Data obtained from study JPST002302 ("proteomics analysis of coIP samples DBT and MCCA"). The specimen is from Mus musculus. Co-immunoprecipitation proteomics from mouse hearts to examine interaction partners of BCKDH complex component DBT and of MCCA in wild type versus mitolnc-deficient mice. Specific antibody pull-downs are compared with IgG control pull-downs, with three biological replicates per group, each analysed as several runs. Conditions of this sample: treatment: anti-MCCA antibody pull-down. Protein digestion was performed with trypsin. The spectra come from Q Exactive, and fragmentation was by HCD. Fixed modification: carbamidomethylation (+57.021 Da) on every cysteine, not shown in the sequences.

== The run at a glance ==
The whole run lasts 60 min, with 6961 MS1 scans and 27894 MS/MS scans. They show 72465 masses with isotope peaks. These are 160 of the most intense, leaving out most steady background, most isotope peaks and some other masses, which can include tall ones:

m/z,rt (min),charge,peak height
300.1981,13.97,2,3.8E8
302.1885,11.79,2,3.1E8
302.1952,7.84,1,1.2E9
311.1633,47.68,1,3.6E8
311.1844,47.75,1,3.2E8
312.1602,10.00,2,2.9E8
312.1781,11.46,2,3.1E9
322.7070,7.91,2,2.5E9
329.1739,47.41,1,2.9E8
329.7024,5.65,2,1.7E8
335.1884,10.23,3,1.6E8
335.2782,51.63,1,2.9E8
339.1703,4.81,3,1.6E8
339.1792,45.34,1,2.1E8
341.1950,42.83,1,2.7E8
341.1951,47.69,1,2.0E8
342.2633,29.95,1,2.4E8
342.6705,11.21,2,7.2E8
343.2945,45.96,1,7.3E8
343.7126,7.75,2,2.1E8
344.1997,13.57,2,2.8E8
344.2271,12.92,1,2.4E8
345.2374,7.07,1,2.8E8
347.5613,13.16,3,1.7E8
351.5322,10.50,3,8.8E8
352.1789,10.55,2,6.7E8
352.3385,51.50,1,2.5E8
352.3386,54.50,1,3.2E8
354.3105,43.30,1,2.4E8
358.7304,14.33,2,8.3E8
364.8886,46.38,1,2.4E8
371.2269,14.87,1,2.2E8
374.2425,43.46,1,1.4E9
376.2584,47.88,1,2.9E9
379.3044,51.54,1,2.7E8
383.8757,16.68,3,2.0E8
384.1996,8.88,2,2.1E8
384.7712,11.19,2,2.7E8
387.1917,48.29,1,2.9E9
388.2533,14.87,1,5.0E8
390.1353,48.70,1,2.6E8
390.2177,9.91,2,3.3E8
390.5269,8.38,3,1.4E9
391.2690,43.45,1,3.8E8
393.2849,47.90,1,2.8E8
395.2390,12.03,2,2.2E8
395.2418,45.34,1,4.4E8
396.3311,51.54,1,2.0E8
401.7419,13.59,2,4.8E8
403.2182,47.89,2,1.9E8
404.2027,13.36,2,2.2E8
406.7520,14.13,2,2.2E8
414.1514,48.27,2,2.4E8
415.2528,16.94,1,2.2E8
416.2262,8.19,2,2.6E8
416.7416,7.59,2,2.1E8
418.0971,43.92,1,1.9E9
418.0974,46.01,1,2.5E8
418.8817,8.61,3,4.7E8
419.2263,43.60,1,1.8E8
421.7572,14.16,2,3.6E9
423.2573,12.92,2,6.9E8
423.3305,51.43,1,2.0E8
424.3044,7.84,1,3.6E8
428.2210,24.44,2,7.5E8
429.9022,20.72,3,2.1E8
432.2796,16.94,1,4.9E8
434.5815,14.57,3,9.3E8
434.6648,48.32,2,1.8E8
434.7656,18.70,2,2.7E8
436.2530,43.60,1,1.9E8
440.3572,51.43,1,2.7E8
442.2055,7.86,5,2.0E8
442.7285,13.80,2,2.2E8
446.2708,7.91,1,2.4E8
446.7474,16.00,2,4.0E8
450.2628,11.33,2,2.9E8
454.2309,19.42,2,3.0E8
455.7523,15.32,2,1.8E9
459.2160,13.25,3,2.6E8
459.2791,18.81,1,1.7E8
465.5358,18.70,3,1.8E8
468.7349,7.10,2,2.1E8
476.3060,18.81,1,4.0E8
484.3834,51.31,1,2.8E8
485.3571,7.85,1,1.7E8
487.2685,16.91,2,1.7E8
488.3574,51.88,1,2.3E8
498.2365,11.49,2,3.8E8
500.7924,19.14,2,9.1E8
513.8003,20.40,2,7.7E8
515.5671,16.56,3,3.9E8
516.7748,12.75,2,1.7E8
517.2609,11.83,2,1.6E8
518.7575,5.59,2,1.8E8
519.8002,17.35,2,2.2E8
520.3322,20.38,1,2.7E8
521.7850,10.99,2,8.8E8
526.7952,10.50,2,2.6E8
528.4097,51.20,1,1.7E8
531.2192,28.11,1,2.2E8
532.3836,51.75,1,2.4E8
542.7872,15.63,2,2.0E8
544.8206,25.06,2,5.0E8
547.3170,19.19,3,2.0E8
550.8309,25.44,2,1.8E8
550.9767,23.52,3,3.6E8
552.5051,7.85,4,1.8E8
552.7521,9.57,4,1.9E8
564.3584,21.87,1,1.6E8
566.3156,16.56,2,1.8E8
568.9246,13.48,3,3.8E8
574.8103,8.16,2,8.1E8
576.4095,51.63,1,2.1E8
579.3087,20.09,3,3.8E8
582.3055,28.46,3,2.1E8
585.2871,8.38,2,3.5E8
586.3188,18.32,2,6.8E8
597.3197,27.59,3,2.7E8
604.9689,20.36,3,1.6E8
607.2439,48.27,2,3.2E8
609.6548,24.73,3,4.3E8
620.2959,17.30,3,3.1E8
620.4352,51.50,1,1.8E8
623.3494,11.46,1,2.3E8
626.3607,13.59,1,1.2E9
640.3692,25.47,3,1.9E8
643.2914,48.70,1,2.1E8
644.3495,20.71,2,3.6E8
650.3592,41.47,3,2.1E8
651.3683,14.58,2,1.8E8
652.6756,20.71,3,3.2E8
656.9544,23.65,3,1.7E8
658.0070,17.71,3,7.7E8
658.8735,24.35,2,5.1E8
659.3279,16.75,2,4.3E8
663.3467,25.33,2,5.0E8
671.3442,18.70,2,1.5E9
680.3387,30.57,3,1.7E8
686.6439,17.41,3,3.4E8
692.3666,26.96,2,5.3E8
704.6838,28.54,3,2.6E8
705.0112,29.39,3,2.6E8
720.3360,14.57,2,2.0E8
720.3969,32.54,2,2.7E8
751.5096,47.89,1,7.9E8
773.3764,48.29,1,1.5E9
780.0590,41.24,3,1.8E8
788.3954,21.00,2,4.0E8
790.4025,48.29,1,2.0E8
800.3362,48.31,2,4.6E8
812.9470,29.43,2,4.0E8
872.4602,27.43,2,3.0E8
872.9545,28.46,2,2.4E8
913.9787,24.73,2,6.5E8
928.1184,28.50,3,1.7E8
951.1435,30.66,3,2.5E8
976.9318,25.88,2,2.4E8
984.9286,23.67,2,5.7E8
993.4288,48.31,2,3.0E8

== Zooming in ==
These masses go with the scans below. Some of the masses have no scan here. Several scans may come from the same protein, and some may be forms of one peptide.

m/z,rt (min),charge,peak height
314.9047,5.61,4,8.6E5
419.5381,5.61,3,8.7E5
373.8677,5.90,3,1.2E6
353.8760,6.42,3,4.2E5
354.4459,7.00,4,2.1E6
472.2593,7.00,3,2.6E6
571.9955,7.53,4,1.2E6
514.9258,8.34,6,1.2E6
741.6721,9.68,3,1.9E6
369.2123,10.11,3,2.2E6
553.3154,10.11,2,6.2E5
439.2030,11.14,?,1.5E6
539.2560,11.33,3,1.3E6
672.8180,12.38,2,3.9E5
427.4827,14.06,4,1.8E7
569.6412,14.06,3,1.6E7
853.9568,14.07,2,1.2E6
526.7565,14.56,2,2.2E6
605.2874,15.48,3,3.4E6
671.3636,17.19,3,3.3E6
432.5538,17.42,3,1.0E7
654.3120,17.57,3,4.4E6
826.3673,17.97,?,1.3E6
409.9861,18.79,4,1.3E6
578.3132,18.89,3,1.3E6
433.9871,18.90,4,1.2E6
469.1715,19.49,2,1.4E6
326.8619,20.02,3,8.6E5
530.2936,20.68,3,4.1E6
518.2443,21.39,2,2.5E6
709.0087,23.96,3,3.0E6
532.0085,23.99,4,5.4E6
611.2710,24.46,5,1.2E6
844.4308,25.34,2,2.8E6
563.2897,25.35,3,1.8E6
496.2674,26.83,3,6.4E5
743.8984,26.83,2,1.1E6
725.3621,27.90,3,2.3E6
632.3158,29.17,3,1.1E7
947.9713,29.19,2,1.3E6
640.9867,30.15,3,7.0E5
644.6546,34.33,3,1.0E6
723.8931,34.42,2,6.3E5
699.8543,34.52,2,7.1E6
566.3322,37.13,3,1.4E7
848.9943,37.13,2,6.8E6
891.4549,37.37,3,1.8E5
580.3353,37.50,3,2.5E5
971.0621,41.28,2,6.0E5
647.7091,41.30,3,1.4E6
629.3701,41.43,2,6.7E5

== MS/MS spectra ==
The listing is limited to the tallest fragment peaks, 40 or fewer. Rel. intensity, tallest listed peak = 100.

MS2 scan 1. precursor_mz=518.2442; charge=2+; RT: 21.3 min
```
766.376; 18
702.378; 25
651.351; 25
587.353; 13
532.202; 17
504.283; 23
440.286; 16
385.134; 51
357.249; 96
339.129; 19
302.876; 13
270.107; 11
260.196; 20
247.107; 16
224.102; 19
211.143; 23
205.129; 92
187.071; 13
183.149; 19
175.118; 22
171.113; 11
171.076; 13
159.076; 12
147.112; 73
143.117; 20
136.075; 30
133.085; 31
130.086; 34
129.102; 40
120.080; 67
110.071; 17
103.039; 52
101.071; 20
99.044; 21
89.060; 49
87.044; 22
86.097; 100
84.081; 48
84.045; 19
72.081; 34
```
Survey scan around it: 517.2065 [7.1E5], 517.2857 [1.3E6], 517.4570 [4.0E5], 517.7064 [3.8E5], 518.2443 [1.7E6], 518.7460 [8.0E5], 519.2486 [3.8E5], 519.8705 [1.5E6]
Annotation: {"86.097": "L/I immonium", "357.249": "y3", "147.112": "y1", "120.080": "F immonium", "385.134": "b4", "84.081": "K-NH3 immonium", "129.102": "y1-H2O", "130.086": "y1-NH3", "651.351": "y5", "702.378": "y6-CH4SO", "504.283": "y4", "211.143": "internal-PL", "101.071": "Q immonium", "260.196": "y2", "183.149": "internal-PL-CO", "84.045": "a1", "766.376": "y6", "532.202": "b5", "440.286": "y4-CH4SO", "171.076": "a2", "187.071": "internal-AD", "587.353": "y5-CH4SO", "159.076": "internal-SA", "270.107": "b3"}
Assignment: [Gln->pyro-Glu]-QSADFM[Oxidation]PLK, 0.99

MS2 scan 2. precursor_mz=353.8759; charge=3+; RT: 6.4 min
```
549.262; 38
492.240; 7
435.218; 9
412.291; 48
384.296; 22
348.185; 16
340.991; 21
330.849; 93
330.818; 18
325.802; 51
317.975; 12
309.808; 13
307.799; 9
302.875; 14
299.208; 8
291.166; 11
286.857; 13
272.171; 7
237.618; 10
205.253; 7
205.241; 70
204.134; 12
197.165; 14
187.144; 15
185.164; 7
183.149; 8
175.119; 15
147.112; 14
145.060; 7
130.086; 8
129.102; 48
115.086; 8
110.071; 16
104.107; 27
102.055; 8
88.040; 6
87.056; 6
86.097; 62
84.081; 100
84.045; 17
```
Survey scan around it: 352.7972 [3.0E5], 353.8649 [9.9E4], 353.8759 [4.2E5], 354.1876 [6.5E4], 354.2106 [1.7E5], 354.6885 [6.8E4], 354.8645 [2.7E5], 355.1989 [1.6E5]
Annotation: {"84.081": "K-NH3 immonium", "86.097": "L/I immonium", "412.291": "b4", "129.102": "y1-H2O", "549.262": "y7", "384.296": "a4", "348.185": "y4", "147.112": "y1", "204.134": "y2", "291.166": "y3", "237.618": "y6-H2O++", "435.218": "y5", "299.208": "b3", "130.086": "y1-NH3", "492.240": "y6"}
Assignment: KVAIVGGSGSGK, 0.99

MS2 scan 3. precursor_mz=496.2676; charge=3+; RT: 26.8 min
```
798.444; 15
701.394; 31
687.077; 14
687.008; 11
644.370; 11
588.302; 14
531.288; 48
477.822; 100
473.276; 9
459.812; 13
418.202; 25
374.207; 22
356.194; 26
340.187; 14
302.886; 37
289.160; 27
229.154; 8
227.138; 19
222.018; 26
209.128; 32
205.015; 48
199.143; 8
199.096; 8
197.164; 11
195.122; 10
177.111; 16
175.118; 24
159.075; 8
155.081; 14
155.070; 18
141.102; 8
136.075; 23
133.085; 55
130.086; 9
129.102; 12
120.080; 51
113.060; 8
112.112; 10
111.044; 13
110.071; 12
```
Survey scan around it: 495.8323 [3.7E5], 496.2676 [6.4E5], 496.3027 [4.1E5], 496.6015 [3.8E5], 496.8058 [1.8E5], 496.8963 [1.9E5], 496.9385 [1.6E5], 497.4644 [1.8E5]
Annotation: {"120.080": "F immonium", "531.288": "y4", "209.128": "b2-H2O", "701.394": "y6", "289.160": "y2", "356.194": "b3-H2O", "418.202": "y3", "175.118": "y1", "374.207": "b3", "227.138": "b2", "798.444": "y7", "588.302": "b5", "155.081": "internal-PG", "644.370": "y5", "473.276": "b4", "199.143": "a2"}
Assignment: [Delta:H(2)C(2)]-VTFVDTPGIIENR, 0.85

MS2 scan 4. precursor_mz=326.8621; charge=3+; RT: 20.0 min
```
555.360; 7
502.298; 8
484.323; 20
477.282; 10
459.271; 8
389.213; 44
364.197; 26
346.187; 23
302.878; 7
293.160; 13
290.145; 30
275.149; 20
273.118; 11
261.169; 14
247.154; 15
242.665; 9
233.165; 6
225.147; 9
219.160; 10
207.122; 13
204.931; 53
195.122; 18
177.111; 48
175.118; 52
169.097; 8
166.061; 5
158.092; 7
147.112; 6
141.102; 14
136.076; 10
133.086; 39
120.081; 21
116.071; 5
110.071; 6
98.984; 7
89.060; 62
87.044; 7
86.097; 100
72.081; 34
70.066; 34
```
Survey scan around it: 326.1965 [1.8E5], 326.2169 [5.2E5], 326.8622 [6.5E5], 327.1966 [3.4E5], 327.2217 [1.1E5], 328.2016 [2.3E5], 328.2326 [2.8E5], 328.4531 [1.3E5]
Annotation: {"86.097": "L/I immonium", "175.118": "y1", "389.213": "y3", "72.081": "V immonium", "290.145": "y2", "364.197": "b3", "346.187": "b3-H2O", "275.149": "b2-H2O", "293.160": "b2", "273.118": "y2-NH3", "477.282": "b4", "502.298": "y4", "459.271": "b4-H2O", "158.092": "y1-NH3", "110.071": "H immonium"}
Assignment: [Acetyl]-IHALLVDR, 0.80

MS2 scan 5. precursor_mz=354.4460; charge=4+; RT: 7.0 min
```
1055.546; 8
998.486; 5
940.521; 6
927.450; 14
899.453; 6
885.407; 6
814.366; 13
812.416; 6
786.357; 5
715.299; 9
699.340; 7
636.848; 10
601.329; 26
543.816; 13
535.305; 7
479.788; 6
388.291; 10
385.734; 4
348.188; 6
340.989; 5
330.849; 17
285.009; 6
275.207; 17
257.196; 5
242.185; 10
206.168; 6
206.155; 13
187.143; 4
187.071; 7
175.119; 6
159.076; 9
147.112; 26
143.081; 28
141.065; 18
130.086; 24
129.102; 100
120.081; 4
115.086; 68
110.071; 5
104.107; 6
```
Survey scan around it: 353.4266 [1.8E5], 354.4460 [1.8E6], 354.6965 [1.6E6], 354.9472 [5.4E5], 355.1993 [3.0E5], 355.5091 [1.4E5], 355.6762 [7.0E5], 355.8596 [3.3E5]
Annotation: {"129.102": "y1-H2O", "115.086": "a2", "143.081": "b2", "601.329": "y10++", "147.112": "y1", "130.086": "y1-NH3", "275.207": "y2", "543.816": "y9++", "388.291": "y3", "636.848": "y11++", "242.185": "internal-LK", "159.076": "internal-AD-CO", "535.305": "y9-NH3++", "187.071": "internal-AD", "479.788": "y8++", "257.196": "y2-H2O"}
Assignment: AAADQDREAVLKK, 0.99

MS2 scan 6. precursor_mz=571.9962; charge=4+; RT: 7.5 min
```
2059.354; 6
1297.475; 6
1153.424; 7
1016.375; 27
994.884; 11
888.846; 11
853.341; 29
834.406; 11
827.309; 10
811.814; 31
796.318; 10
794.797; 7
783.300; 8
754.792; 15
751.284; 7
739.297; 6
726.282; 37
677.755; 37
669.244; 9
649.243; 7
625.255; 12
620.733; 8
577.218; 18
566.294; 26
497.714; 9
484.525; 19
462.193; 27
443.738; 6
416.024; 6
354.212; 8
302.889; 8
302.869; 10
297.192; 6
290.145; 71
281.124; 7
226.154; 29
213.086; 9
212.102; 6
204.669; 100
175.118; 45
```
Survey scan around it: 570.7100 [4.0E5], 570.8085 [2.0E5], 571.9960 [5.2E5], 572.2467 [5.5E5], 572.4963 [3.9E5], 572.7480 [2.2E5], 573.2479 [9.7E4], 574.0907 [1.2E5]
Annotation: {"290.145": "y2", "175.118": "y1", "677.755": "y13++", "726.282": "y14++", "811.814": "y17++", "853.341": "y8", "226.154": "internal-PK", "462.193": "y4", "1016.375": "y9", "566.294": "b6", "484.525": "y14+++", "577.218": "y10++", "754.792": "y15++", "625.255": "y5", "888.846": "y19++", "834.406": "b10", "994.884": "y21++", "796.318": "y7", "213.086": "internal-PD", "669.244": "y13-NH3++", "783.300": "y16++", "620.733": "y11++", "649.243": "y12++", "1153.424": "y10", "297.192": "b3", "739.297": "y6", "212.102": "internal-GPG", "1297.475": "y12"}
Assignment: APKPDGPGGGPGGSHM[Dioxidation]GGNYGDDR, 0.90

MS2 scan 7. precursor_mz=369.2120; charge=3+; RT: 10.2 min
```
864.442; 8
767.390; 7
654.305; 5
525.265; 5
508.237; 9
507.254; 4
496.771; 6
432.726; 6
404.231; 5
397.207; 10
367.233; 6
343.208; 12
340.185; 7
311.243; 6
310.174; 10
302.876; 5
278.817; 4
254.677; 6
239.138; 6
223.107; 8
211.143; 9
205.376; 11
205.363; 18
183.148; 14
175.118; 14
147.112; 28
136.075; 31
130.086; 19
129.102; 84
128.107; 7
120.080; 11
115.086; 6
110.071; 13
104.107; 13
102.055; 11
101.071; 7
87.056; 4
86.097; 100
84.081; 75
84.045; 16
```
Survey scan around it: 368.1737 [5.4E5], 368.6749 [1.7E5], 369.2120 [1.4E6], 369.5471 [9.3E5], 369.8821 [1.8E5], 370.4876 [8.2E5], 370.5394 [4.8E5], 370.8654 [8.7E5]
Annotation: {"86.097": "L/I immonium", "129.102": "y1-H2O", "84.081": "K-NH3 immonium", "136.075": "Y immonium", "147.112": "y1", "130.086": "y1-NH3", "84.045": "E-H2O immonium", "183.148": "internal-PL-CO", "102.055": "E immonium", "310.174": "y2", "397.207": "y3", "211.143": "internal-PL", "508.237": "y4-NH3", "864.442": "y7", "101.071": "Q immonium", "767.390": "y6", "340.185": "internal-PLE", "496.771": "y8++", "432.726": "y7++", "311.243": "a3", "525.265": "y4", "654.305": "y5", "507.254": "y4-H2O"}
Assignment: IKPLEQSYK, 0.99

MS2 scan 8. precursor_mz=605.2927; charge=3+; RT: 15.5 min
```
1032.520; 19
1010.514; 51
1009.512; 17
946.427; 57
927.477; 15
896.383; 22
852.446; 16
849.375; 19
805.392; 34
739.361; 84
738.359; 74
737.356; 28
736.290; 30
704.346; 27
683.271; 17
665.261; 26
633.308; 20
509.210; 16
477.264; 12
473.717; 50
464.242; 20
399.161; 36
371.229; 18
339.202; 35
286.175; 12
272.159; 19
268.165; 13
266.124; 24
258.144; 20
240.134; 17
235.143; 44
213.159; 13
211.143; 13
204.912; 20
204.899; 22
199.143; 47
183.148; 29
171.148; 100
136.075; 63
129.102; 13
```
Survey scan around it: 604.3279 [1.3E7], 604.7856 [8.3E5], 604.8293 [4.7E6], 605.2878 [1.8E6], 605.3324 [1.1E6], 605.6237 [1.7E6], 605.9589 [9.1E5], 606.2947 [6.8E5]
Annotation: {"805.392": "y7", "704.346": "y6", "665.261": "b6-H2O", "266.124": "b2", "896.383": "b9", "633.308": "y5", "258.144": "y2-H2O", "1032.520": "y10", "371.229": "y3-H2O", "683.271": "b6", "509.210": "b4", "129.102": "y1-H2O"}
Assignment: HQDQSSVGGLTAEDIEK, 0.99

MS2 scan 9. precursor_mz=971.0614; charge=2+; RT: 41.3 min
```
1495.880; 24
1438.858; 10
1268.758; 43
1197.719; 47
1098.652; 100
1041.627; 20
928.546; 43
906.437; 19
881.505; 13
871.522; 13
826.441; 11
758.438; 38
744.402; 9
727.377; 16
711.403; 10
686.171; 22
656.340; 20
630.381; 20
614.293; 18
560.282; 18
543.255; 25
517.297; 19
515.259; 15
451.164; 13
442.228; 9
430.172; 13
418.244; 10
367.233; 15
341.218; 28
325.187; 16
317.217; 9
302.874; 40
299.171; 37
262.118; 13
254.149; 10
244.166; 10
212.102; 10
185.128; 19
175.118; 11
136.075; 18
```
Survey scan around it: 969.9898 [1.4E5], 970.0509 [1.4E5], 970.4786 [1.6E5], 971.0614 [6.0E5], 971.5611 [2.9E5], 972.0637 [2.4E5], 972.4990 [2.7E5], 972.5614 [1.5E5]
Annotation: {"1098.652": "y12", "1197.719": "y13", "928.546": "y10", "1268.758": "y14", "758.438": "y8", "299.171": "b3", "341.218": "internal-GLAV", "543.255": "b6-NH3", "656.340": "b7-NH3", "630.381": "y6", "1041.627": "y11", "185.128": "b2", "517.297": "y5", "560.282": "b6", "727.377": "b8-NH3", "871.522": "y9", "262.118": "internal-NF", "826.441": "b9-NH3", "1438.858": "y16", "744.402": "b8", "317.217": "y3"}
Assignment: LANFGGLAVGLGIGALAEVAK, 0.99

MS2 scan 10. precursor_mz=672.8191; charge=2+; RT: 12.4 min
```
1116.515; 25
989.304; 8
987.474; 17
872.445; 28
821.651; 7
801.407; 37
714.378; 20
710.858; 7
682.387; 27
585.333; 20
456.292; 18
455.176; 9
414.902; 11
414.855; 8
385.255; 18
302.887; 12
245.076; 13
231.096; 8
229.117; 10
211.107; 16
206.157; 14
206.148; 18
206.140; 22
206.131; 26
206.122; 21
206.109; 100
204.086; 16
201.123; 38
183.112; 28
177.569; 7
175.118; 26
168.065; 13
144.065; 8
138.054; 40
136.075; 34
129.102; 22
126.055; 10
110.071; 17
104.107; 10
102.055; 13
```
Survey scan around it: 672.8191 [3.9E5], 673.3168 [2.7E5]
Annotation: {"201.123": "a2", "801.407": "y7", "872.445": "y8", "175.118": "y1", "1116.515": "y10", "714.378": "y6", "585.333": "y5", "456.292": "y4", "385.255": "y3", "987.474": "y9", "211.107": "b2-H2O", "102.055": "a1", "229.117": "b2", "455.176": "b4-H2O"}
Assignment: EVEDASEEAPLR, 0.99

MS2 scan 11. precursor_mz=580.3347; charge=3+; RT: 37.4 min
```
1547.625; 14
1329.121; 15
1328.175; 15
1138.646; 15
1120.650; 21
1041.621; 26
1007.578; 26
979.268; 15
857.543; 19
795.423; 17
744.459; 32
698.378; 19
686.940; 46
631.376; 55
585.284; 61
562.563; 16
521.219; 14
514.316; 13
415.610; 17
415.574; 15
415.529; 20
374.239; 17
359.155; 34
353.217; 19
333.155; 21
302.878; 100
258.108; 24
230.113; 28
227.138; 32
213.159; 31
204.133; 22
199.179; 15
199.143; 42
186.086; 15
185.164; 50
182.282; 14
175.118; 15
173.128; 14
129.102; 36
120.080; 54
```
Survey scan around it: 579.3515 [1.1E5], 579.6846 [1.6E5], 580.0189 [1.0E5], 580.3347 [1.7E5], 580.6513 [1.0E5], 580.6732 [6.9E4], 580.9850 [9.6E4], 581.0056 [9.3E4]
Annotation: {"585.284": "b5", "631.376": "y7", "199.143": "a2", "129.102": "y1-H2O", "359.155": "internal-TQE", "744.459": "y8", "227.138": "b2", "1041.621": "y11", "204.133": "y2", "857.543": "y9", "374.239": "y4", "795.423": "b7"}
Assignment: [Acetyl]-AITQELPSLLGSIGLGK, 0.85

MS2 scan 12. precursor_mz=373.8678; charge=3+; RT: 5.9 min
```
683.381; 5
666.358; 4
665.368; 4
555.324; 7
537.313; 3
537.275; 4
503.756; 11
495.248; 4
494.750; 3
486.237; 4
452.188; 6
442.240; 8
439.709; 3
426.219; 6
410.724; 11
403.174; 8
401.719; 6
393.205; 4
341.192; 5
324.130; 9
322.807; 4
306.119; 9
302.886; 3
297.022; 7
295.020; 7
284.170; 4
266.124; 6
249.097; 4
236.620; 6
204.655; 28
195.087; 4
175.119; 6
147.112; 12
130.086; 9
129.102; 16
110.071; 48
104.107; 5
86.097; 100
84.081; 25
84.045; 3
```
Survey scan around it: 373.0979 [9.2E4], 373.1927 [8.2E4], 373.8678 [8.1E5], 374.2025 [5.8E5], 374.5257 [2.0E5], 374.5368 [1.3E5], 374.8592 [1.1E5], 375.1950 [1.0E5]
Annotation: {"86.097": "L/I immonium", "110.071": "H immonium", "84.081": "K-NH3 immonium", "129.102": "y1-H2O", "147.112": "y1", "410.724": "y7++", "503.756": "y9++", "306.119": "internal-GEH-H2O", "324.130": "internal-GEH", "130.086": "y1-NH3", "442.240": "y4", "555.324": "y5", "401.719": "y7-H2O++", "452.188": "internal-GEHQ", "266.124": "internal-HQ", "683.381": "y6", "341.192": "y3", "666.358": "y6-NH3", "195.087": "internal-GH", "284.170": "y2", "665.368": "y6-H2O", "495.248": "y9-H2O++ 13C", "537.313": "y5-H2O", "84.045": "E-H2O immonium", "494.750": "y9-H2O++"}
Assignment: IGEHQLTGHK, 0.99

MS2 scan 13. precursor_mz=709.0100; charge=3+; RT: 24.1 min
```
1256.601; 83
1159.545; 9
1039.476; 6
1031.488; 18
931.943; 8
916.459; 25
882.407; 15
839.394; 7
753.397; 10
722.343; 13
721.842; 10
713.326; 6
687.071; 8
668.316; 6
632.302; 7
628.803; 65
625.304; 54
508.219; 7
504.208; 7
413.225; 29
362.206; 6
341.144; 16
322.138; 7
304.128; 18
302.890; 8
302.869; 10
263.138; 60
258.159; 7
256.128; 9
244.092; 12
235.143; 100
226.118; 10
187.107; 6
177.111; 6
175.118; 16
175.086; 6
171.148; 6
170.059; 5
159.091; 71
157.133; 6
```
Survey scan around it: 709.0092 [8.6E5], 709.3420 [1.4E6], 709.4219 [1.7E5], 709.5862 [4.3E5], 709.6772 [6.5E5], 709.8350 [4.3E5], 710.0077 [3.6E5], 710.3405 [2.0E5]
Annotation: {"235.143": "a2", "1256.601": "y10", "159.091": "W immonium", "628.803": "y10++", "263.138": "b2", "625.304": "y5", "413.225": "y3", "916.459": "y7", "304.128": "internal-SSF-H2O", "1031.488": "y8", "175.118": "y1", "341.144": "internal-PQD", "882.407": "y14++", "722.343": "y11++ 13C", "244.092": "internal-QD", "721.842": "y11++", "226.118": "internal-PQ", "753.397": "y6", "1159.545": "y9", "931.943": "y15++", "322.138": "internal-SSF", "632.302": "internal-PQDYK", "504.208": "internal-PQDY", "508.219": "internal-SSFW", "187.107": "internal-VS", "713.326": "y11-NH3++", "362.206": "b3"}
Assignment: VYVSSFWPQDYKPDTHR, 0.99

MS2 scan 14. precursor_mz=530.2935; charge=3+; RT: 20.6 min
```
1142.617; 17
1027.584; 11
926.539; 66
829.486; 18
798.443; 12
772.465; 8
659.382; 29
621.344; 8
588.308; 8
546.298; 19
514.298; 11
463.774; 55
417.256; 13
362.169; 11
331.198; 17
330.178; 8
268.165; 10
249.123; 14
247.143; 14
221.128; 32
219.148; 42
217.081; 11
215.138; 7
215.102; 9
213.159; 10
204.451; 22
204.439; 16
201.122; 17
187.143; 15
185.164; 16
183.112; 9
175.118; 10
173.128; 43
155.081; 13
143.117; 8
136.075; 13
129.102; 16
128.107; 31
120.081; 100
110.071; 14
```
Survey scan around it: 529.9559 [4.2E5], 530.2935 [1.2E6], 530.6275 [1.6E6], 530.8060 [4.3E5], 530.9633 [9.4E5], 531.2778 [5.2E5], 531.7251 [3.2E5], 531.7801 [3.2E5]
Annotation: {"120.081": "F immonium", "926.539": "y8", "463.774": "y8++", "173.128": "a2", "219.148": "internal-FV-CO", "221.128": "internal-TF-CO", "659.382": "y5", "546.298": "y4", "829.486": "y7", "1142.617": "y10", "201.122": "b2", "129.102": "y1-H2O", "247.143": "internal-FV", "249.123": "internal-TF", "417.256": "y3", "155.081": "internal-PG", "1027.584": "y9", "217.081": "internal-DT", "514.298": "y9++", "362.169": "internal-FVD", "268.165": "internal-PGI", "215.102": "internal-VD", "183.112": "b2-H2O", "772.465": "y6", "330.178": "b3-H2O", "621.344": "y11++"}
Assignment: VTFVDTPGIIENRK, 0.99

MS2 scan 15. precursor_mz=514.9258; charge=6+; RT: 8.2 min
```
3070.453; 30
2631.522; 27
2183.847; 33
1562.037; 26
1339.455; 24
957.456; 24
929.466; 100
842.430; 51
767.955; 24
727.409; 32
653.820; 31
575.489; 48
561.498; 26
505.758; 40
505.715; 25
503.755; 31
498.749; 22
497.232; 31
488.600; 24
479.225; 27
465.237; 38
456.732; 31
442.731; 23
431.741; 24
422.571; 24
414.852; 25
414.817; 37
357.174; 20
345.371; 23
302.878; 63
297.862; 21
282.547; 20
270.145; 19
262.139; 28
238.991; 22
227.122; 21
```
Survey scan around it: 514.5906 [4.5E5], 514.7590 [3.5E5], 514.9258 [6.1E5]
Annotation: none made
Assignment: unidentified

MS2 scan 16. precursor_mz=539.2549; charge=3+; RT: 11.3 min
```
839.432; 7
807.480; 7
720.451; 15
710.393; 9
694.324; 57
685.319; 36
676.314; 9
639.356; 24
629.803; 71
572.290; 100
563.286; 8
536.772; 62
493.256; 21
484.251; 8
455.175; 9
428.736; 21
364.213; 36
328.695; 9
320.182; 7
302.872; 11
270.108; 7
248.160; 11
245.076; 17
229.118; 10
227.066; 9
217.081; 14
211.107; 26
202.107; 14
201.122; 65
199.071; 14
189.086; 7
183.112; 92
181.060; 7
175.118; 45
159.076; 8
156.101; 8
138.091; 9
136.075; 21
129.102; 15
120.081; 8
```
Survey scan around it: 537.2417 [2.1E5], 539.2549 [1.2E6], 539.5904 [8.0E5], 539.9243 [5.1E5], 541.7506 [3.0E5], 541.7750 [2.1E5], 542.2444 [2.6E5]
Annotation: {"572.290": "y10++", "629.803": "y11++", "201.122": "a2", "536.772": "y9++", "694.324": "y12++", "175.118": "y1", "685.319": "y12-H2O++", "364.213": "y6++", "211.107": "b2-H2O", "639.356": "y5-NH3", "428.736": "y7++", "493.256": "y8++", "245.076": "internal-ED", "199.071": "internal-SE-H2O", "217.081": "internal-SE", "229.118": "b2", "710.393": "y6-NH3", "227.066": "internal-ED-H2O", "328.695": "y5++", "455.175": "b4-H2O", "563.286": "y10-H2O++", "159.076": "internal-AS", "484.251": "y8-H2O++", "839.432": "y7-NH3", "320.182": "y5-NH3++", "189.086": "internal-SE-CO"}
Assignment: EVEDASEEAPLRDR, 0.99

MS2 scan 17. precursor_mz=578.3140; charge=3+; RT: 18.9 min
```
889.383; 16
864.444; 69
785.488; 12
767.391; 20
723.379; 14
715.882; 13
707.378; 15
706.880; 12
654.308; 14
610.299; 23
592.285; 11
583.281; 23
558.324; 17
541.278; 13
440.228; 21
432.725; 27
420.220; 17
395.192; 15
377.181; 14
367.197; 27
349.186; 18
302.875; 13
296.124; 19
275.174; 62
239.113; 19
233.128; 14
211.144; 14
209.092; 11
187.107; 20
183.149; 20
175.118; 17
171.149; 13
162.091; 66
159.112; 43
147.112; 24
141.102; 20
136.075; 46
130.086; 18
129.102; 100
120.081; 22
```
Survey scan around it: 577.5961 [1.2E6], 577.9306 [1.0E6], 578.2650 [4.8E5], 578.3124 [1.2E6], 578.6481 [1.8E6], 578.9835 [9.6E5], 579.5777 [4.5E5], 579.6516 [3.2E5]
Compared with scan 7, this peptide measures about 627.31 Da heavier. Recurring here: scan 7's y1, y5, y6, y7 and y7++.
Annotation: {"129.102": "y1-H2O", "864.444": "y7", "275.174": "a2", "136.075": "Y immonium", "432.725": "y7++", "147.112": "y1", "610.299": "b5-H2O", "440.228": "b3", "183.149": "internal-PL-CO", "767.391": "y6", "239.113": "internal-HT", "130.086": "y1-NH3", "707.378": "y12-H2O++ 13C", "723.379": "b6-H2O", "654.308": "y5", "211.144": "internal-PL", "715.882": "y12++", "541.278": "b4", "706.880": "y12-H2O++"}
Assignment: [Delta:H(2)C(2)]-IYHTSIKPLEQSYK, 0.85

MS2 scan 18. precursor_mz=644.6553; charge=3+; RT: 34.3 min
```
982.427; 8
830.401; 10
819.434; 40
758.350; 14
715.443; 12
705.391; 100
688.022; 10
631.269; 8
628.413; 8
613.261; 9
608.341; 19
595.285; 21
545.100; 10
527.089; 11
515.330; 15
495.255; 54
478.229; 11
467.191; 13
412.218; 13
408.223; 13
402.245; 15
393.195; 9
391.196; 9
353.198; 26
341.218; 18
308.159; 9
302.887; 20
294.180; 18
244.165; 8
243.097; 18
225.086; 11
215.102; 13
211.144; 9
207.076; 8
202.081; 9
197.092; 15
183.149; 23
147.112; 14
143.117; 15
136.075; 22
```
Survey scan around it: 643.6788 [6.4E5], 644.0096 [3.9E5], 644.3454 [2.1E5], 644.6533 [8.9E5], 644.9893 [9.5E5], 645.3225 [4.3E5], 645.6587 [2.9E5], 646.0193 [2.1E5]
Annotation: {"705.391": "y6", "495.255": "y4", "819.434": "y7", "353.198": "y6++", "183.149": "internal-PI-CO", "136.075": "Y immonium", "608.341": "y5", "243.097": "b2", "294.180": "y2", "147.112": "y1", "467.191": "internal-DFFG", "412.218": "internal-NPIS", "408.223": "y3", "215.102": "a2", "225.086": "b2-H2O", "478.229": "y4-NH3", "211.144": "internal-PI", "202.081": "internal-SN", "391.196": "y3-NH3", "982.427": "b8-H2O", "631.269": "b5-H2O"}
Assignment: [Acetyl]-EAYKDFFGINPISNFK, 0.85

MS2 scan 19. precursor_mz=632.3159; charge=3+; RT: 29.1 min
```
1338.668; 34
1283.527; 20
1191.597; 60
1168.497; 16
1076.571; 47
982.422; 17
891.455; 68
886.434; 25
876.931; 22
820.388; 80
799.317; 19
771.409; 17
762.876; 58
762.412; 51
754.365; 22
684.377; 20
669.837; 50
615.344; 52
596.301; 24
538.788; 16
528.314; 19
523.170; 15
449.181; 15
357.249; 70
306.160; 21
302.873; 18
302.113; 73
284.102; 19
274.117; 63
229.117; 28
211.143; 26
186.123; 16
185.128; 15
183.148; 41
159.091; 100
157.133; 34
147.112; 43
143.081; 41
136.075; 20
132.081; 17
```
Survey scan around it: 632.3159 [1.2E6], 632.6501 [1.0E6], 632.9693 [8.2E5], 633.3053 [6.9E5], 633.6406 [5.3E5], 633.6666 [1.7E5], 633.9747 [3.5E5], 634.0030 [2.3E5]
Annotation: {"159.091": "W immonium", "820.388": "y14++", "302.113": "internal-DW", "357.249": "y3", "891.455": "y8", "274.117": "internal-DW-CO", "1191.597": "y11", "762.876": "y13++", "615.344": "y6", "762.412": "y7", "669.837": "y12++", "1076.571": "y10", "147.112": "y1", "143.081": "b2", "183.148": "internal-PI-CO", "1338.668": "y12", "157.133": "internal-AI-CO", "229.117": "internal-ID", "211.143": "internal-PI", "596.301": "y11++", "754.365": "y13-NH3++", "876.931": "y15++", "528.314": "y5", "538.788": "y10++", "186.123": "internal-GK", "185.128": "internal-AI", "449.181": "internal-DWF"}
Assignment: AAIDWFDGKEFSGNPIK, 0.99

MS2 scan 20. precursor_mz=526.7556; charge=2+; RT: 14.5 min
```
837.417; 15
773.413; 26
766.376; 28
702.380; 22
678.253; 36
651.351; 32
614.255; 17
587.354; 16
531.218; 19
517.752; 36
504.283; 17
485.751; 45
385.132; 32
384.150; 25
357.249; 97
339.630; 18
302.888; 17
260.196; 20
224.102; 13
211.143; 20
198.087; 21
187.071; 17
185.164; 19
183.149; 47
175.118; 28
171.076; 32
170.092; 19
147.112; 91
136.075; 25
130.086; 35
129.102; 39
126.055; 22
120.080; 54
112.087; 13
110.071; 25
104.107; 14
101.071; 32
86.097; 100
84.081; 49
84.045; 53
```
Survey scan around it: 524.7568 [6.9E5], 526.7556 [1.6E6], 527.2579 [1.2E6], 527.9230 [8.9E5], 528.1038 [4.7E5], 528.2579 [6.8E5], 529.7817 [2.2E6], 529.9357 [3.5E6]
Relative to scan 1, the neutral mass is about 17.02 Da heavier. The peaks in common include scan 1's y1, y2, y3, y4, y5 and y6.
Annotation: {"86.097": "L/I immonium", "357.249": "y3", "147.112": "y1", "120.080": "F immonium", "84.045": "Q-NH3 immonium", "84.081": "K-NH3 immonium", "183.149": "internal-PL-CO", "129.102": "y1-H2O", "678.253": "b6-H2O", "517.752": "p-H2O++", "130.086": "y1-NH3", "385.132": "b4-NH3", "651.351": "y5", "101.071": "a1", "766.376": "y6", "773.413": "y7-CH4SO", "384.150": "b4-H2O", "702.380": "y6-CH4SO", "198.087": "b2-H2O", "211.143": "internal-PL", "260.196": "y2", "531.218": "b5-H2O", "187.071": "internal-AD", "504.283": "y4", "587.354": "y5-CH4SO", "837.417": "y7"}
Assignment: QSADFM[Oxidation]PLK, 0.99

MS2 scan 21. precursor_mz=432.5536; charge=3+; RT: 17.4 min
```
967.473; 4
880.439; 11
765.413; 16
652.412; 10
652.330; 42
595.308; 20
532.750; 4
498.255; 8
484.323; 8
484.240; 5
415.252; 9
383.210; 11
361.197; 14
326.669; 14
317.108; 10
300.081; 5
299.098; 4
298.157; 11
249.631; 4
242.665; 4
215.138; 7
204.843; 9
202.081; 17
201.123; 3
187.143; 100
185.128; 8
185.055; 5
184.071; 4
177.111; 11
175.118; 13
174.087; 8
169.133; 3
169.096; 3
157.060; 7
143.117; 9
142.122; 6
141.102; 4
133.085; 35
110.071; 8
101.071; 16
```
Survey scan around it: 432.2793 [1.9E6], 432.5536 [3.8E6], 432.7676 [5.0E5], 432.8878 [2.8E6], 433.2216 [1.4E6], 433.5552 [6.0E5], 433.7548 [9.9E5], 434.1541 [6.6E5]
Annotation: {"187.143": "a2", "652.330": "y5", "595.308": "y4", "202.081": "internal-NS", "765.413": "y6", "361.197": "y2", "326.669": "y5++", "175.118": "y1", "383.210": "y6++", "298.157": "y4++", "880.439": "y7", "317.108": "internal-NSD", "110.071": "H immonium", "174.087": "internal-NS-CO", "498.255": "y3", "215.138": "b2", "484.240": "y8++", "184.071": "internal-NS-H2O", "249.631": "y3++", "299.098": "internal-NSD-H2O", "967.473": "y8", "532.750": "y9-NH3++"}
Assignment: TLNSDLGPHWR, 0.99

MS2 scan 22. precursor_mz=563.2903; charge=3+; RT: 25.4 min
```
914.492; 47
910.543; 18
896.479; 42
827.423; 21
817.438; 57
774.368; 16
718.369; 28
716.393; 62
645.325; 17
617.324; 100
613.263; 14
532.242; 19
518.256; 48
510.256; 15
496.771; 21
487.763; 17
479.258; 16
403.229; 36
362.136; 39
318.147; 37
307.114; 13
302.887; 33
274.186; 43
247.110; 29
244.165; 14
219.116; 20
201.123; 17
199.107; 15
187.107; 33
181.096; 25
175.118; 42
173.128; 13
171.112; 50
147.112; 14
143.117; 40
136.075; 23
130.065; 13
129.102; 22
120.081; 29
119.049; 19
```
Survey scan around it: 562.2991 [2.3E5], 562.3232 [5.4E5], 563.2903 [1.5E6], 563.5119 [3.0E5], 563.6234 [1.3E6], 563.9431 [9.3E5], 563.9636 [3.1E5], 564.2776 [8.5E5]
Annotation: {"617.324": "y5", "716.393": "y6", "817.438": "y7", "171.112": "b2", "518.256": "y4", "914.492": "y8", "274.186": "y2", "896.479": "y8-H2O", "175.118": "y1", "143.117": "a2", "362.136": "internal-M[Oxidation]VD", "318.147": "b3", "403.229": "y3", "247.110": "internal-VM[Oxidation]", "181.096": "internal-PT-H2O", "219.116": "internal-VM[Oxidation]-CO", "532.242": "b5", "201.123": "internal-TV", "645.325": "b6", "774.368": "b7", "199.107": "internal-PT", "173.128": "internal-TV-CO"}
Assignment: AVM[Oxidation]VDLEPTVVDEVR, 0.99

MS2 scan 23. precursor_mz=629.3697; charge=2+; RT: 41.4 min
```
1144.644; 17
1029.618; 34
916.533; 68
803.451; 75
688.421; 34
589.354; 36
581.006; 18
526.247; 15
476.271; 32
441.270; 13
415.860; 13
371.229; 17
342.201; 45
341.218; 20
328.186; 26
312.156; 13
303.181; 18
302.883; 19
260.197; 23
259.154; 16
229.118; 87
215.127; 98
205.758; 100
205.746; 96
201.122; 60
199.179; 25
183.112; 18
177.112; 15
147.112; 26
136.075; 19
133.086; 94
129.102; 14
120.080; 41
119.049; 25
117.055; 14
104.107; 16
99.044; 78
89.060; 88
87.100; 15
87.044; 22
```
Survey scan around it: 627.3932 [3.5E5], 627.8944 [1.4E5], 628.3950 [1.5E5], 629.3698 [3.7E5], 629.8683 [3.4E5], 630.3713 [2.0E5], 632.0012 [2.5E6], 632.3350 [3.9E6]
Annotation: {"229.118": "b2", "803.451": "y7", "916.533": "y8", "201.122": "a2", "342.201": "b3", "589.354": "y5", "688.421": "y6", "1029.618": "y9", "476.271": "y4", "147.112": "y1", "328.186": "internal-LDV", "260.197": "y2", "371.229": "y3-H2O", "1144.644": "y10", "129.102": "y1-H2O", "441.270": "internal-ILDV"}
Assignment: LDILDVLSEIK, 0.99

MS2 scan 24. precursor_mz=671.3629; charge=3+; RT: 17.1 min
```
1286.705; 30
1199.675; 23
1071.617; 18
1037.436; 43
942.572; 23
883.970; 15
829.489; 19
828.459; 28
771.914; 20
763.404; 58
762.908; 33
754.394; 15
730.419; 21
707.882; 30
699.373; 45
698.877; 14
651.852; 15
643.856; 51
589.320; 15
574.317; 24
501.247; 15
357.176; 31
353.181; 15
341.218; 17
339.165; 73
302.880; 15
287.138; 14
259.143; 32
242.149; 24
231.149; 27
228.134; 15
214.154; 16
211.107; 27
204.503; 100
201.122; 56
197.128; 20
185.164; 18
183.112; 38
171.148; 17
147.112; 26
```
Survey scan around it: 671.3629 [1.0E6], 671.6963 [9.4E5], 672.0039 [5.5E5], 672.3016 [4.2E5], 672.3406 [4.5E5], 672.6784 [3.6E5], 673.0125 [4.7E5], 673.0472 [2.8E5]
Annotation: {"339.165": "b3-H2O", "763.404": "y15-NH3++", "201.122": "a2", "643.856": "y13++", "699.373": "y14-NH3++", "762.908": "y15-H2O++", "357.176": "b3", "1286.705": "y13", "707.882": "y14++", "828.459": "y16++", "211.107": "b2-H2O", "147.112": "y1", "574.317": "y6", "242.149": "internal-QL", "1199.675": "y12", "942.572": "y9", "730.419": "y7", "771.914": "y15++", "829.489": "y8", "1071.617": "y10", "341.218": "internal-VQL", "214.154": "internal-QL-CO", "228.134": "internal-VQ", "698.877": "y14-H2O++"}
Assignment: Q[Deamidated]VQLQQSGAELVRPGSSVK, 0.50; QVQ[Deamidated]LQQSGAELVRPGSSVK, 0.45
Localization is not certain.

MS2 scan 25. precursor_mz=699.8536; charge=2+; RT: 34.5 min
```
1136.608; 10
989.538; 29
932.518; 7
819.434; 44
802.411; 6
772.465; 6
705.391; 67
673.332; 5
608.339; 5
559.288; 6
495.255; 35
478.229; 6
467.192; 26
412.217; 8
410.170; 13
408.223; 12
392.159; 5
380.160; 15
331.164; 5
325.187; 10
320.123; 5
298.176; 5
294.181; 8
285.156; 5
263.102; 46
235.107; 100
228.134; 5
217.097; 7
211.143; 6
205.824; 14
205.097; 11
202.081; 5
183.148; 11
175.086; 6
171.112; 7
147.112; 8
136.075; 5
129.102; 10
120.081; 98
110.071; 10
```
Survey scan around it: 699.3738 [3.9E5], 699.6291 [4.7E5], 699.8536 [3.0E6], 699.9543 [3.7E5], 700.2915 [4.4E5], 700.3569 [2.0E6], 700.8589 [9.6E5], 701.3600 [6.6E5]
Against scan 18, this peptide measures about 533.25 Da lighter. The peaks in common include scan 18's y1, y2, y3, y4, y5, y6 and y7.
Annotation: {"235.107": "a2", "120.081": "F immonium", "705.391": "y6", "263.102": "b2", "819.434": "y7", "495.255": "y4", "989.538": "y9", "467.192": "b4", "410.170": "b3", "408.223": "y3", "183.148": "internal-PI-CO", "205.097": "internal-FG", "325.187": "internal-INP", "129.102": "y1-H2O", "1136.608": "y10", "294.181": "y2", "147.112": "y1", "412.217": "internal-NPIS", "932.518": "y8", "171.112": "internal-GI", "211.143": "internal-PI", "478.229": "y4-NH3", "559.288": "internal-PISNF", "802.411": "y7-NH3", "608.339": "y5", "228.134": "internal-IN", "298.176": "internal-PIS", "392.159": "b3-H2O", "285.156": "internal-GIN", "202.081": "internal-SN"}
Assignment: DFFGINPISNFK, 0.99

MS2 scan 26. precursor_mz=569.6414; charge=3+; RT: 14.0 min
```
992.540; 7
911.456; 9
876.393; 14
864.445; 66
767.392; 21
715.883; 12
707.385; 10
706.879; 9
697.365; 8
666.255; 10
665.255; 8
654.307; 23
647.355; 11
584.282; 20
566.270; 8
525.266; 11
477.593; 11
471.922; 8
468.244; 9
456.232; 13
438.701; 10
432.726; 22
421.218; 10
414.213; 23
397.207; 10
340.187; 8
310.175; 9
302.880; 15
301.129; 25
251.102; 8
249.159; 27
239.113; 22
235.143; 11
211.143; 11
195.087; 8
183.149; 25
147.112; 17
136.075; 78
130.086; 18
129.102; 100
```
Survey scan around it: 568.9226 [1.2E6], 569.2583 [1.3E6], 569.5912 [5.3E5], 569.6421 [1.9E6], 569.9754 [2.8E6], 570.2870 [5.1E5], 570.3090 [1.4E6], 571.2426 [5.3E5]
Compared with scan 17, this peptide measures about 26.02 Da lighter. The peaks in common include scan 17's y1, y5, y6, y7, y7++ and y12++. Moved by the same mass: that scan's b3 to 414.213.
Annotation: {"129.102": "y1-H2O", "136.075": "Y immonium", "864.445": "y7", "249.159": "a2", "301.129": "internal-YH", "183.149": "internal-PL-CO", "654.307": "y5", "414.213": "b3", "239.113": "internal-HT", "432.726": "y7++", "767.392": "y6", "584.282": "b5-H2O", "130.086": "y1-NH3", "147.112": "y1", "715.883": "y12++", "477.593": "y12+++", "211.143": "internal-PL", "647.355": "y11++", "525.266": "y4", "397.207": "y3", "707.385": "y12-H2O++ 13C", "310.175": "y2", "706.879": "y12-H2O++", "468.244": "internal-PLEQ", "251.102": "internal-SY", "697.365": "b6-H2O", "340.187": "internal-PLE", "992.540": "y8"}
Assignment: IYHTSIKPLEQSYK, 0.99

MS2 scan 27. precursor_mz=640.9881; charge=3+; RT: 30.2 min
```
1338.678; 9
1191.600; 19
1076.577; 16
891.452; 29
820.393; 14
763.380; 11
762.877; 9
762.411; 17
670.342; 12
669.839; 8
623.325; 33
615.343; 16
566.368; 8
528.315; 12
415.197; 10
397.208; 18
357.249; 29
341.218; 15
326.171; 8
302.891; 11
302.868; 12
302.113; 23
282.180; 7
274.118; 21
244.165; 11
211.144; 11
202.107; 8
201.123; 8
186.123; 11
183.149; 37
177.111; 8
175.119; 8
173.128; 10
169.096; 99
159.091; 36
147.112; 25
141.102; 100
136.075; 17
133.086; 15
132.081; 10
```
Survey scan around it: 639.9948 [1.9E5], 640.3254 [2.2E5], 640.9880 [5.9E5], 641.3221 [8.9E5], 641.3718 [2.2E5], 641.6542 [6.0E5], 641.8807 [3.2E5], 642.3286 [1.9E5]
Against scan 19, this peptide measures about 26.02 Da heavier. Recurring here: that scan's y7, y8, y10, y11, y12, y12++, y13++ and y14++. Shifted by that mass: scan 19's b2 to 169.096.
Annotation: {"141.102": "a2", "169.096": "b2", "183.149": "internal-PI-CO", "159.091": "W immonium", "891.452": "y8", "357.249": "y3", "147.112": "y1", "302.113": "internal-DW", "274.118": "internal-DW-CO", "1191.600": "y11", "397.208": "b4", "762.411": "y7", "1076.577": "y10", "615.343": "y6", "820.393": "y14++", "528.315": "y5", "670.342": "y12++ 13C", "763.380": "y13++ 13C", "186.123": "internal-GK", "211.144": "internal-PI", "415.197": "internal-IDW", "762.877": "y13++", "1338.678": "y12", "669.839": "y12++", "282.180": "b3"}
Assignment: [Delta:H(2)C(2)]-AAIDWFDGKEFSGNPIK, 0.85

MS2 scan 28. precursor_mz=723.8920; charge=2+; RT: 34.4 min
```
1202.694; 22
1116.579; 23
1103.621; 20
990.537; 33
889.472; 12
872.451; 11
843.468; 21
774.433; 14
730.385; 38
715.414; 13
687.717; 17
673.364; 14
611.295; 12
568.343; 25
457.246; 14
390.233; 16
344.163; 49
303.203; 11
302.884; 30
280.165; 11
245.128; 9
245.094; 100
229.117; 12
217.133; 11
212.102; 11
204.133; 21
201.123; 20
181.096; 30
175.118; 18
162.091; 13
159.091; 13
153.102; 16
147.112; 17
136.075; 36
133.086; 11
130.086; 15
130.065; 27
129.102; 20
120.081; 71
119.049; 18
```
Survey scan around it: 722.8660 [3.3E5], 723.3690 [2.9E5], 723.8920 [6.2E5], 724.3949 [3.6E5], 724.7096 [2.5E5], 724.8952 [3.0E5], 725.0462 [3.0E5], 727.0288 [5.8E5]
Annotation: {"245.094": "b2", "120.081": "F immonium", "344.163": "b3", "730.385": "y7", "990.537": "y9", "181.096": "b2-CH4SO", "1202.694": "y11", "843.468": "y8", "204.133": "y2", "129.102": "y1-H2O", "1103.621": "y10", "147.112": "y1", "390.233": "y4", "130.086": "y1-NH3", "673.364": "y6", "457.246": "b4", "159.091": "W immonium", "303.203": "y3", "280.165": "b3-CH4SO"}
Assignment: PM[Oxidation]VLFLGPWSVGK, 0.80; P[Oxidation]MVLFLGPWSVGK, 0.20
Localization is not certain.

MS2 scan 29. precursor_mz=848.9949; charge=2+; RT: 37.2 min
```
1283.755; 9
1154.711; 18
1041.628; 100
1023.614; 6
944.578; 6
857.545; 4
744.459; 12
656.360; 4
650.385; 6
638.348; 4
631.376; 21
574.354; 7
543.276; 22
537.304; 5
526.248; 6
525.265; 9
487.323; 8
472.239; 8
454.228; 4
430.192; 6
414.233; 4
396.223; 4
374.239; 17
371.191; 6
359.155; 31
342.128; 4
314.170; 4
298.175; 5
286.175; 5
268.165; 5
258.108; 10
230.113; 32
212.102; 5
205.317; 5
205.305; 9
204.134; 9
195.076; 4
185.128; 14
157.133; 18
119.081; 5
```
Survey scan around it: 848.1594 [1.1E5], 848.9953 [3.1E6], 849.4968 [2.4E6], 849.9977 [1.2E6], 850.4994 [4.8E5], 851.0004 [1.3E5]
Relative to scan 11, the neutral mass is about 42.01 Da lighter. Recurring here: that scan's y2, y4, y7, y8, y9 and y11. Shifted by that mass: scan 11's b2 to 185.128, b5 to 543.276.
Annotation: {"1041.628": "y11", "230.113": "internal-TQ", "359.155": "internal-TQE", "543.276": "b5", "631.376": "y7", "1154.711": "y12", "157.133": "a2", "374.239": "y4", "185.128": "b2", "744.459": "y8", "258.108": "internal-QE", "525.265": "b5-H2O", "204.134": "y2", "1283.755": "y13", "472.239": "internal-ITQE", "487.323": "y5", "574.354": "y6", "371.191": "internal-QEL", "944.578": "y10", "1023.614": "y11-H2O", "526.248": "b5-NH3", "268.165": "b3-H2O", "298.175": "internal-LPS", "286.175": "b3", "212.102": "internal-TQ-H2O", "414.233": "b4", "857.545": "y9", "656.360": "b6", "638.348": "b6-H2O", "396.223": "b4-H2O"}
Assignment: AITQELPSLLGSIGLGK, 0.99

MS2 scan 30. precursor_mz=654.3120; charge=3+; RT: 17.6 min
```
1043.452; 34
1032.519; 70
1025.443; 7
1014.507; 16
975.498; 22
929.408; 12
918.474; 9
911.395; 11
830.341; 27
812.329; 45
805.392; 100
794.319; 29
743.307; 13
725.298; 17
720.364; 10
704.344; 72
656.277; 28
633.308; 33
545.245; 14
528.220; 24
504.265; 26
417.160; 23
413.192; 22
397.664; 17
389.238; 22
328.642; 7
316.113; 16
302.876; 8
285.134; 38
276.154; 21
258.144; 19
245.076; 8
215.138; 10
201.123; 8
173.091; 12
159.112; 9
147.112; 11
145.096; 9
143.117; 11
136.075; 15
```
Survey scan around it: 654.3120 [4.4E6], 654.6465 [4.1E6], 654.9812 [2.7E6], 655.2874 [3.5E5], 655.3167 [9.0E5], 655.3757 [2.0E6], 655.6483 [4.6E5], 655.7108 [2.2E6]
Compared with scan 8, the neutral mass is about 147.06 Da heavier. Shared peaks include that scan's y5, y6, y7 and y10. Moved by the same mass: scan 8's b2 to 413.192 (b3 here), b4 to 656.277 (b5 here), b6 to 830.341 (b7 here), b9 to 1043.452 (b10 here).
Annotation: {"805.392": "y7", "704.344": "y6", "1032.519": "y10", "812.329": "b7-H2O", "285.134": "b2", "1043.452": "b10", "633.308": "y5", "656.277": "b5", "830.341": "b7", "504.265": "y4", "528.220": "b4", "417.160": "internal-TAED", "975.498": "y9", "413.192": "b3", "389.238": "y3", "276.154": "y2", "258.144": "y2-H2O", "725.298": "b6-H2O", "1014.507": "y10-H2O", "316.113": "internal-AED", "743.307": "b6", "173.091": "internal-TA", "929.408": "b8", "911.395": "b8-H2O", "147.112": "y1", "215.138": "internal-LT", "918.474": "y8", "145.096": "internal-TA-CO", "245.076": "internal-ED", "328.642": "b5++", "1025.443": "b10-H2O"}
Assignment: FHQDQSSVGGLTAEDIEK, 0.99

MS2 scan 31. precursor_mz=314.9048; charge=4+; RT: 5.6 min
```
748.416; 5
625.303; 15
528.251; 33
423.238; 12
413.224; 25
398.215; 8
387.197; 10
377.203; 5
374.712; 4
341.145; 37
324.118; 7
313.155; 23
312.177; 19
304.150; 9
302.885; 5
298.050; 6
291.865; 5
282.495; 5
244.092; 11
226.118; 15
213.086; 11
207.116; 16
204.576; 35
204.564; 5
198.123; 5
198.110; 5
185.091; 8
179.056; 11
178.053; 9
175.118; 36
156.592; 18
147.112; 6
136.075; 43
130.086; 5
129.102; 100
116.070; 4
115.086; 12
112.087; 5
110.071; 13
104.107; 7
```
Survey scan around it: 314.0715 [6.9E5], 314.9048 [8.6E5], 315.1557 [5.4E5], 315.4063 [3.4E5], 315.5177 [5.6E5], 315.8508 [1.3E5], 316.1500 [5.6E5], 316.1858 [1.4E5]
Compared with scan 13, this peptide measures about 868.42 Da lighter. The peaks in common include that scan's y1, y3 and y5.
Annotation: {"136.075": "Y immonium", "341.145": "b3", "175.118": "y1", "528.251": "y4", "413.224": "y3", "313.155": "y5++", "312.177": "y2", "156.592": "y2++", "207.116": "y3++", "226.118": "b2", "625.303": "y5", "110.071": "H immonium", "213.086": "internal-PD", "244.092": "internal-QD", "304.150": "y5-H2O++", "185.091": "internal-PD-CO", "324.118": "b3-NH3", "112.087": "R-NH3 immonium", "377.203": "y6++", "198.110": "y3-H2O++", "198.123": "a2"}
Assignment: PQDYKPDTHR, 0.99

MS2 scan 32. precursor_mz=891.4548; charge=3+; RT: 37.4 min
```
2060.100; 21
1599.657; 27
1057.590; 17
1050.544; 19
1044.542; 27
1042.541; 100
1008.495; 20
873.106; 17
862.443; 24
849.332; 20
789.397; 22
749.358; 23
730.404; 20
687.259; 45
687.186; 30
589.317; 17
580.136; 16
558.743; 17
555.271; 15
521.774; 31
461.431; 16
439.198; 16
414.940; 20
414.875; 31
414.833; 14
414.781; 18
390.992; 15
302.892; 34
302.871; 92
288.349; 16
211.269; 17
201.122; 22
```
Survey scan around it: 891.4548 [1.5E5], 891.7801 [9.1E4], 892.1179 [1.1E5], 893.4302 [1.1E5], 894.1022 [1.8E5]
Annotation: {"862.443": "y15++", "201.122": "b2", "1050.544": "y9"}
Assignment: TVISMGRDSELIGNFVACM[Oxidation]TAILR isolated at M+2, 0.45

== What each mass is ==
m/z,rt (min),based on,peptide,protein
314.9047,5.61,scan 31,PQDYKPDTHR,Srl
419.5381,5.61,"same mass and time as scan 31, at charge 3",PQDYKPDTHR,Srl
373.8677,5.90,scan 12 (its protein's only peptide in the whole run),IGEHQLTGHK,Prkaa2 (rests on one peptide)
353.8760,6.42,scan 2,KVAIVGGSGSGK,Abcb7
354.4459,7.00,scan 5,AAADQDREAVLKK,Coq8a
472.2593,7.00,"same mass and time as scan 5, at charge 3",AAADQDREAVLKK,Coq8a
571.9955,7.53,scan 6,APKPDGPGGGPGGSHM[Dioxidation]GGNYGDDR,Fus
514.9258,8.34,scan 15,unassigned,-
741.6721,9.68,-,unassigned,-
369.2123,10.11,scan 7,IKPLEQSYK,Srl
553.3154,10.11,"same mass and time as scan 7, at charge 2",IKPLEQSYK,Srl
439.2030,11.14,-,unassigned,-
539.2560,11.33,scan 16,EVEDASEEAPLRDR,Srl
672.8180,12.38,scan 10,EVEDASEEAPLR,Srl
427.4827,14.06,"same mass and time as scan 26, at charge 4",IYHTSIKPLEQSYK,Srl
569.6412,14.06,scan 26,IYHTSIKPLEQSYK,Srl
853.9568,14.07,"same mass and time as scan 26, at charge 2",IYHTSIKPLEQSYK,Srl
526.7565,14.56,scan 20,QSADFM[Oxidation]PLK,Coq8a
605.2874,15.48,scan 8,HQDQSSVGGLTAEDIEK,Coq8a
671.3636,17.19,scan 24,Q[Deamidated]VQLQQSGAELVRPGSSVK (site uncertain),a variant or close relative of Igh
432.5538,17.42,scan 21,TLNSDLGPHWR,Coq8a
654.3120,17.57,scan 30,FHQDQSSVGGLTAEDIEK,Coq8a
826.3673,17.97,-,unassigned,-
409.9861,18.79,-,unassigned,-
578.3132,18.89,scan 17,[Delta:H(2)C(2)]-IYHTSIKPLEQSYK,Srl
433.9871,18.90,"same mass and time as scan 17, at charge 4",[Delta:H(2)C(2)]-IYHTSIKPLEQSYK,Srl
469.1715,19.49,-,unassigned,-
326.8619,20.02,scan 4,[Acetyl]-IHALLVDR (uncertain),"Srl, if the peptide is right"
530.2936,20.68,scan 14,VTFVDTPGIIENRK,Srl
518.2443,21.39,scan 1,[Gln->pyro-Glu]-QSADFM[Oxidation]PLK,Coq8a
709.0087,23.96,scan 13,VYVSSFWPQDYKPDTHR,Srl
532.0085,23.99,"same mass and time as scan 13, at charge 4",VYVSSFWPQDYKPDTHR,Srl
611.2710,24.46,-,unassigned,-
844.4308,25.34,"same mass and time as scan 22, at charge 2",AVM[Oxidation]VDLEPTVVDEVR,Tuba8
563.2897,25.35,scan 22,AVM[Oxidation]VDLEPTVVDEVR,Tuba8
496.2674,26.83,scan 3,[Delta:H(2)C(2)]-VTFVDTPGIIENR,Srl
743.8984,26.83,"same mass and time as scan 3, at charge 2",[Delta:H(2)C(2)]-VTFVDTPGIIENR,Srl
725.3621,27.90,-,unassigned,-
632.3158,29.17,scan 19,AAIDWFDGKEFSGNPIK,Fus
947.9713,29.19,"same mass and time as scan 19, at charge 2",AAIDWFDGKEFSGNPIK,Fus
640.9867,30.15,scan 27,[Delta:H(2)C(2)]-AAIDWFDGKEFSGNPIK,Fus
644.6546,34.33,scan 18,[Acetyl]-EAYKDFFGINPISNFK,Srl
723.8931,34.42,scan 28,PM[Oxidation]VLFLGPWSVGK (site uncertain),Srl
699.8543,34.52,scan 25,DFFGINPISNFK,Srl
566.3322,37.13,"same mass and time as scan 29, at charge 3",AITQELPSLLGSIGLGK,Srl
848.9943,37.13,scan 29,AITQELPSLLGSIGLGK,Srl
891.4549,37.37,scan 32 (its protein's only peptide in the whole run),TVISMGRDSELIGNFVACM[Oxidation]TAILR isolated at M+2 (only a guess),"Dock1, if the peptide is right (rests on one peptide)"
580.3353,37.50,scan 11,[Acetyl]-AITQELPSLLGSIGLGK,Srl
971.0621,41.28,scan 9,LANFGGLAVGLGIGALAEVAK,Coq8a
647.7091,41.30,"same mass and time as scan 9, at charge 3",LANFGGLAVGLGIGALAEVAK,Coq8a
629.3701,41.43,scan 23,LDILDVLSEIK,Adss1

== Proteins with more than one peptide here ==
- Scans 1, 5, 8, 9, 20, 21 and 30: 6 peptides of Atypical kinase COQ8A, mitochondrial (Coq8a, Q60936). These scans cover residues 160-177, 211-231, 299-307, 312-322 and 525-537 of its 645 residues.
- Scans 3, 7, 10, 11, 13, 14, 16, 17, 18, 25, 26, 28, 29 and 31: 12 peptides of Sarcalumenin (Srl, Q7TQ48). These scans cover residues 21-34, 62-75, 93-105, 185-198, 287-303, 398-413 and 433-449 of its 472 residues. Scan 4 may belong here too.
- Scans 6, 19 and 27: 2 peptides of RNA-binding protein FUS (Fus, P56959). These scans cover residues 342-358 and 442-465 of its 518 residues.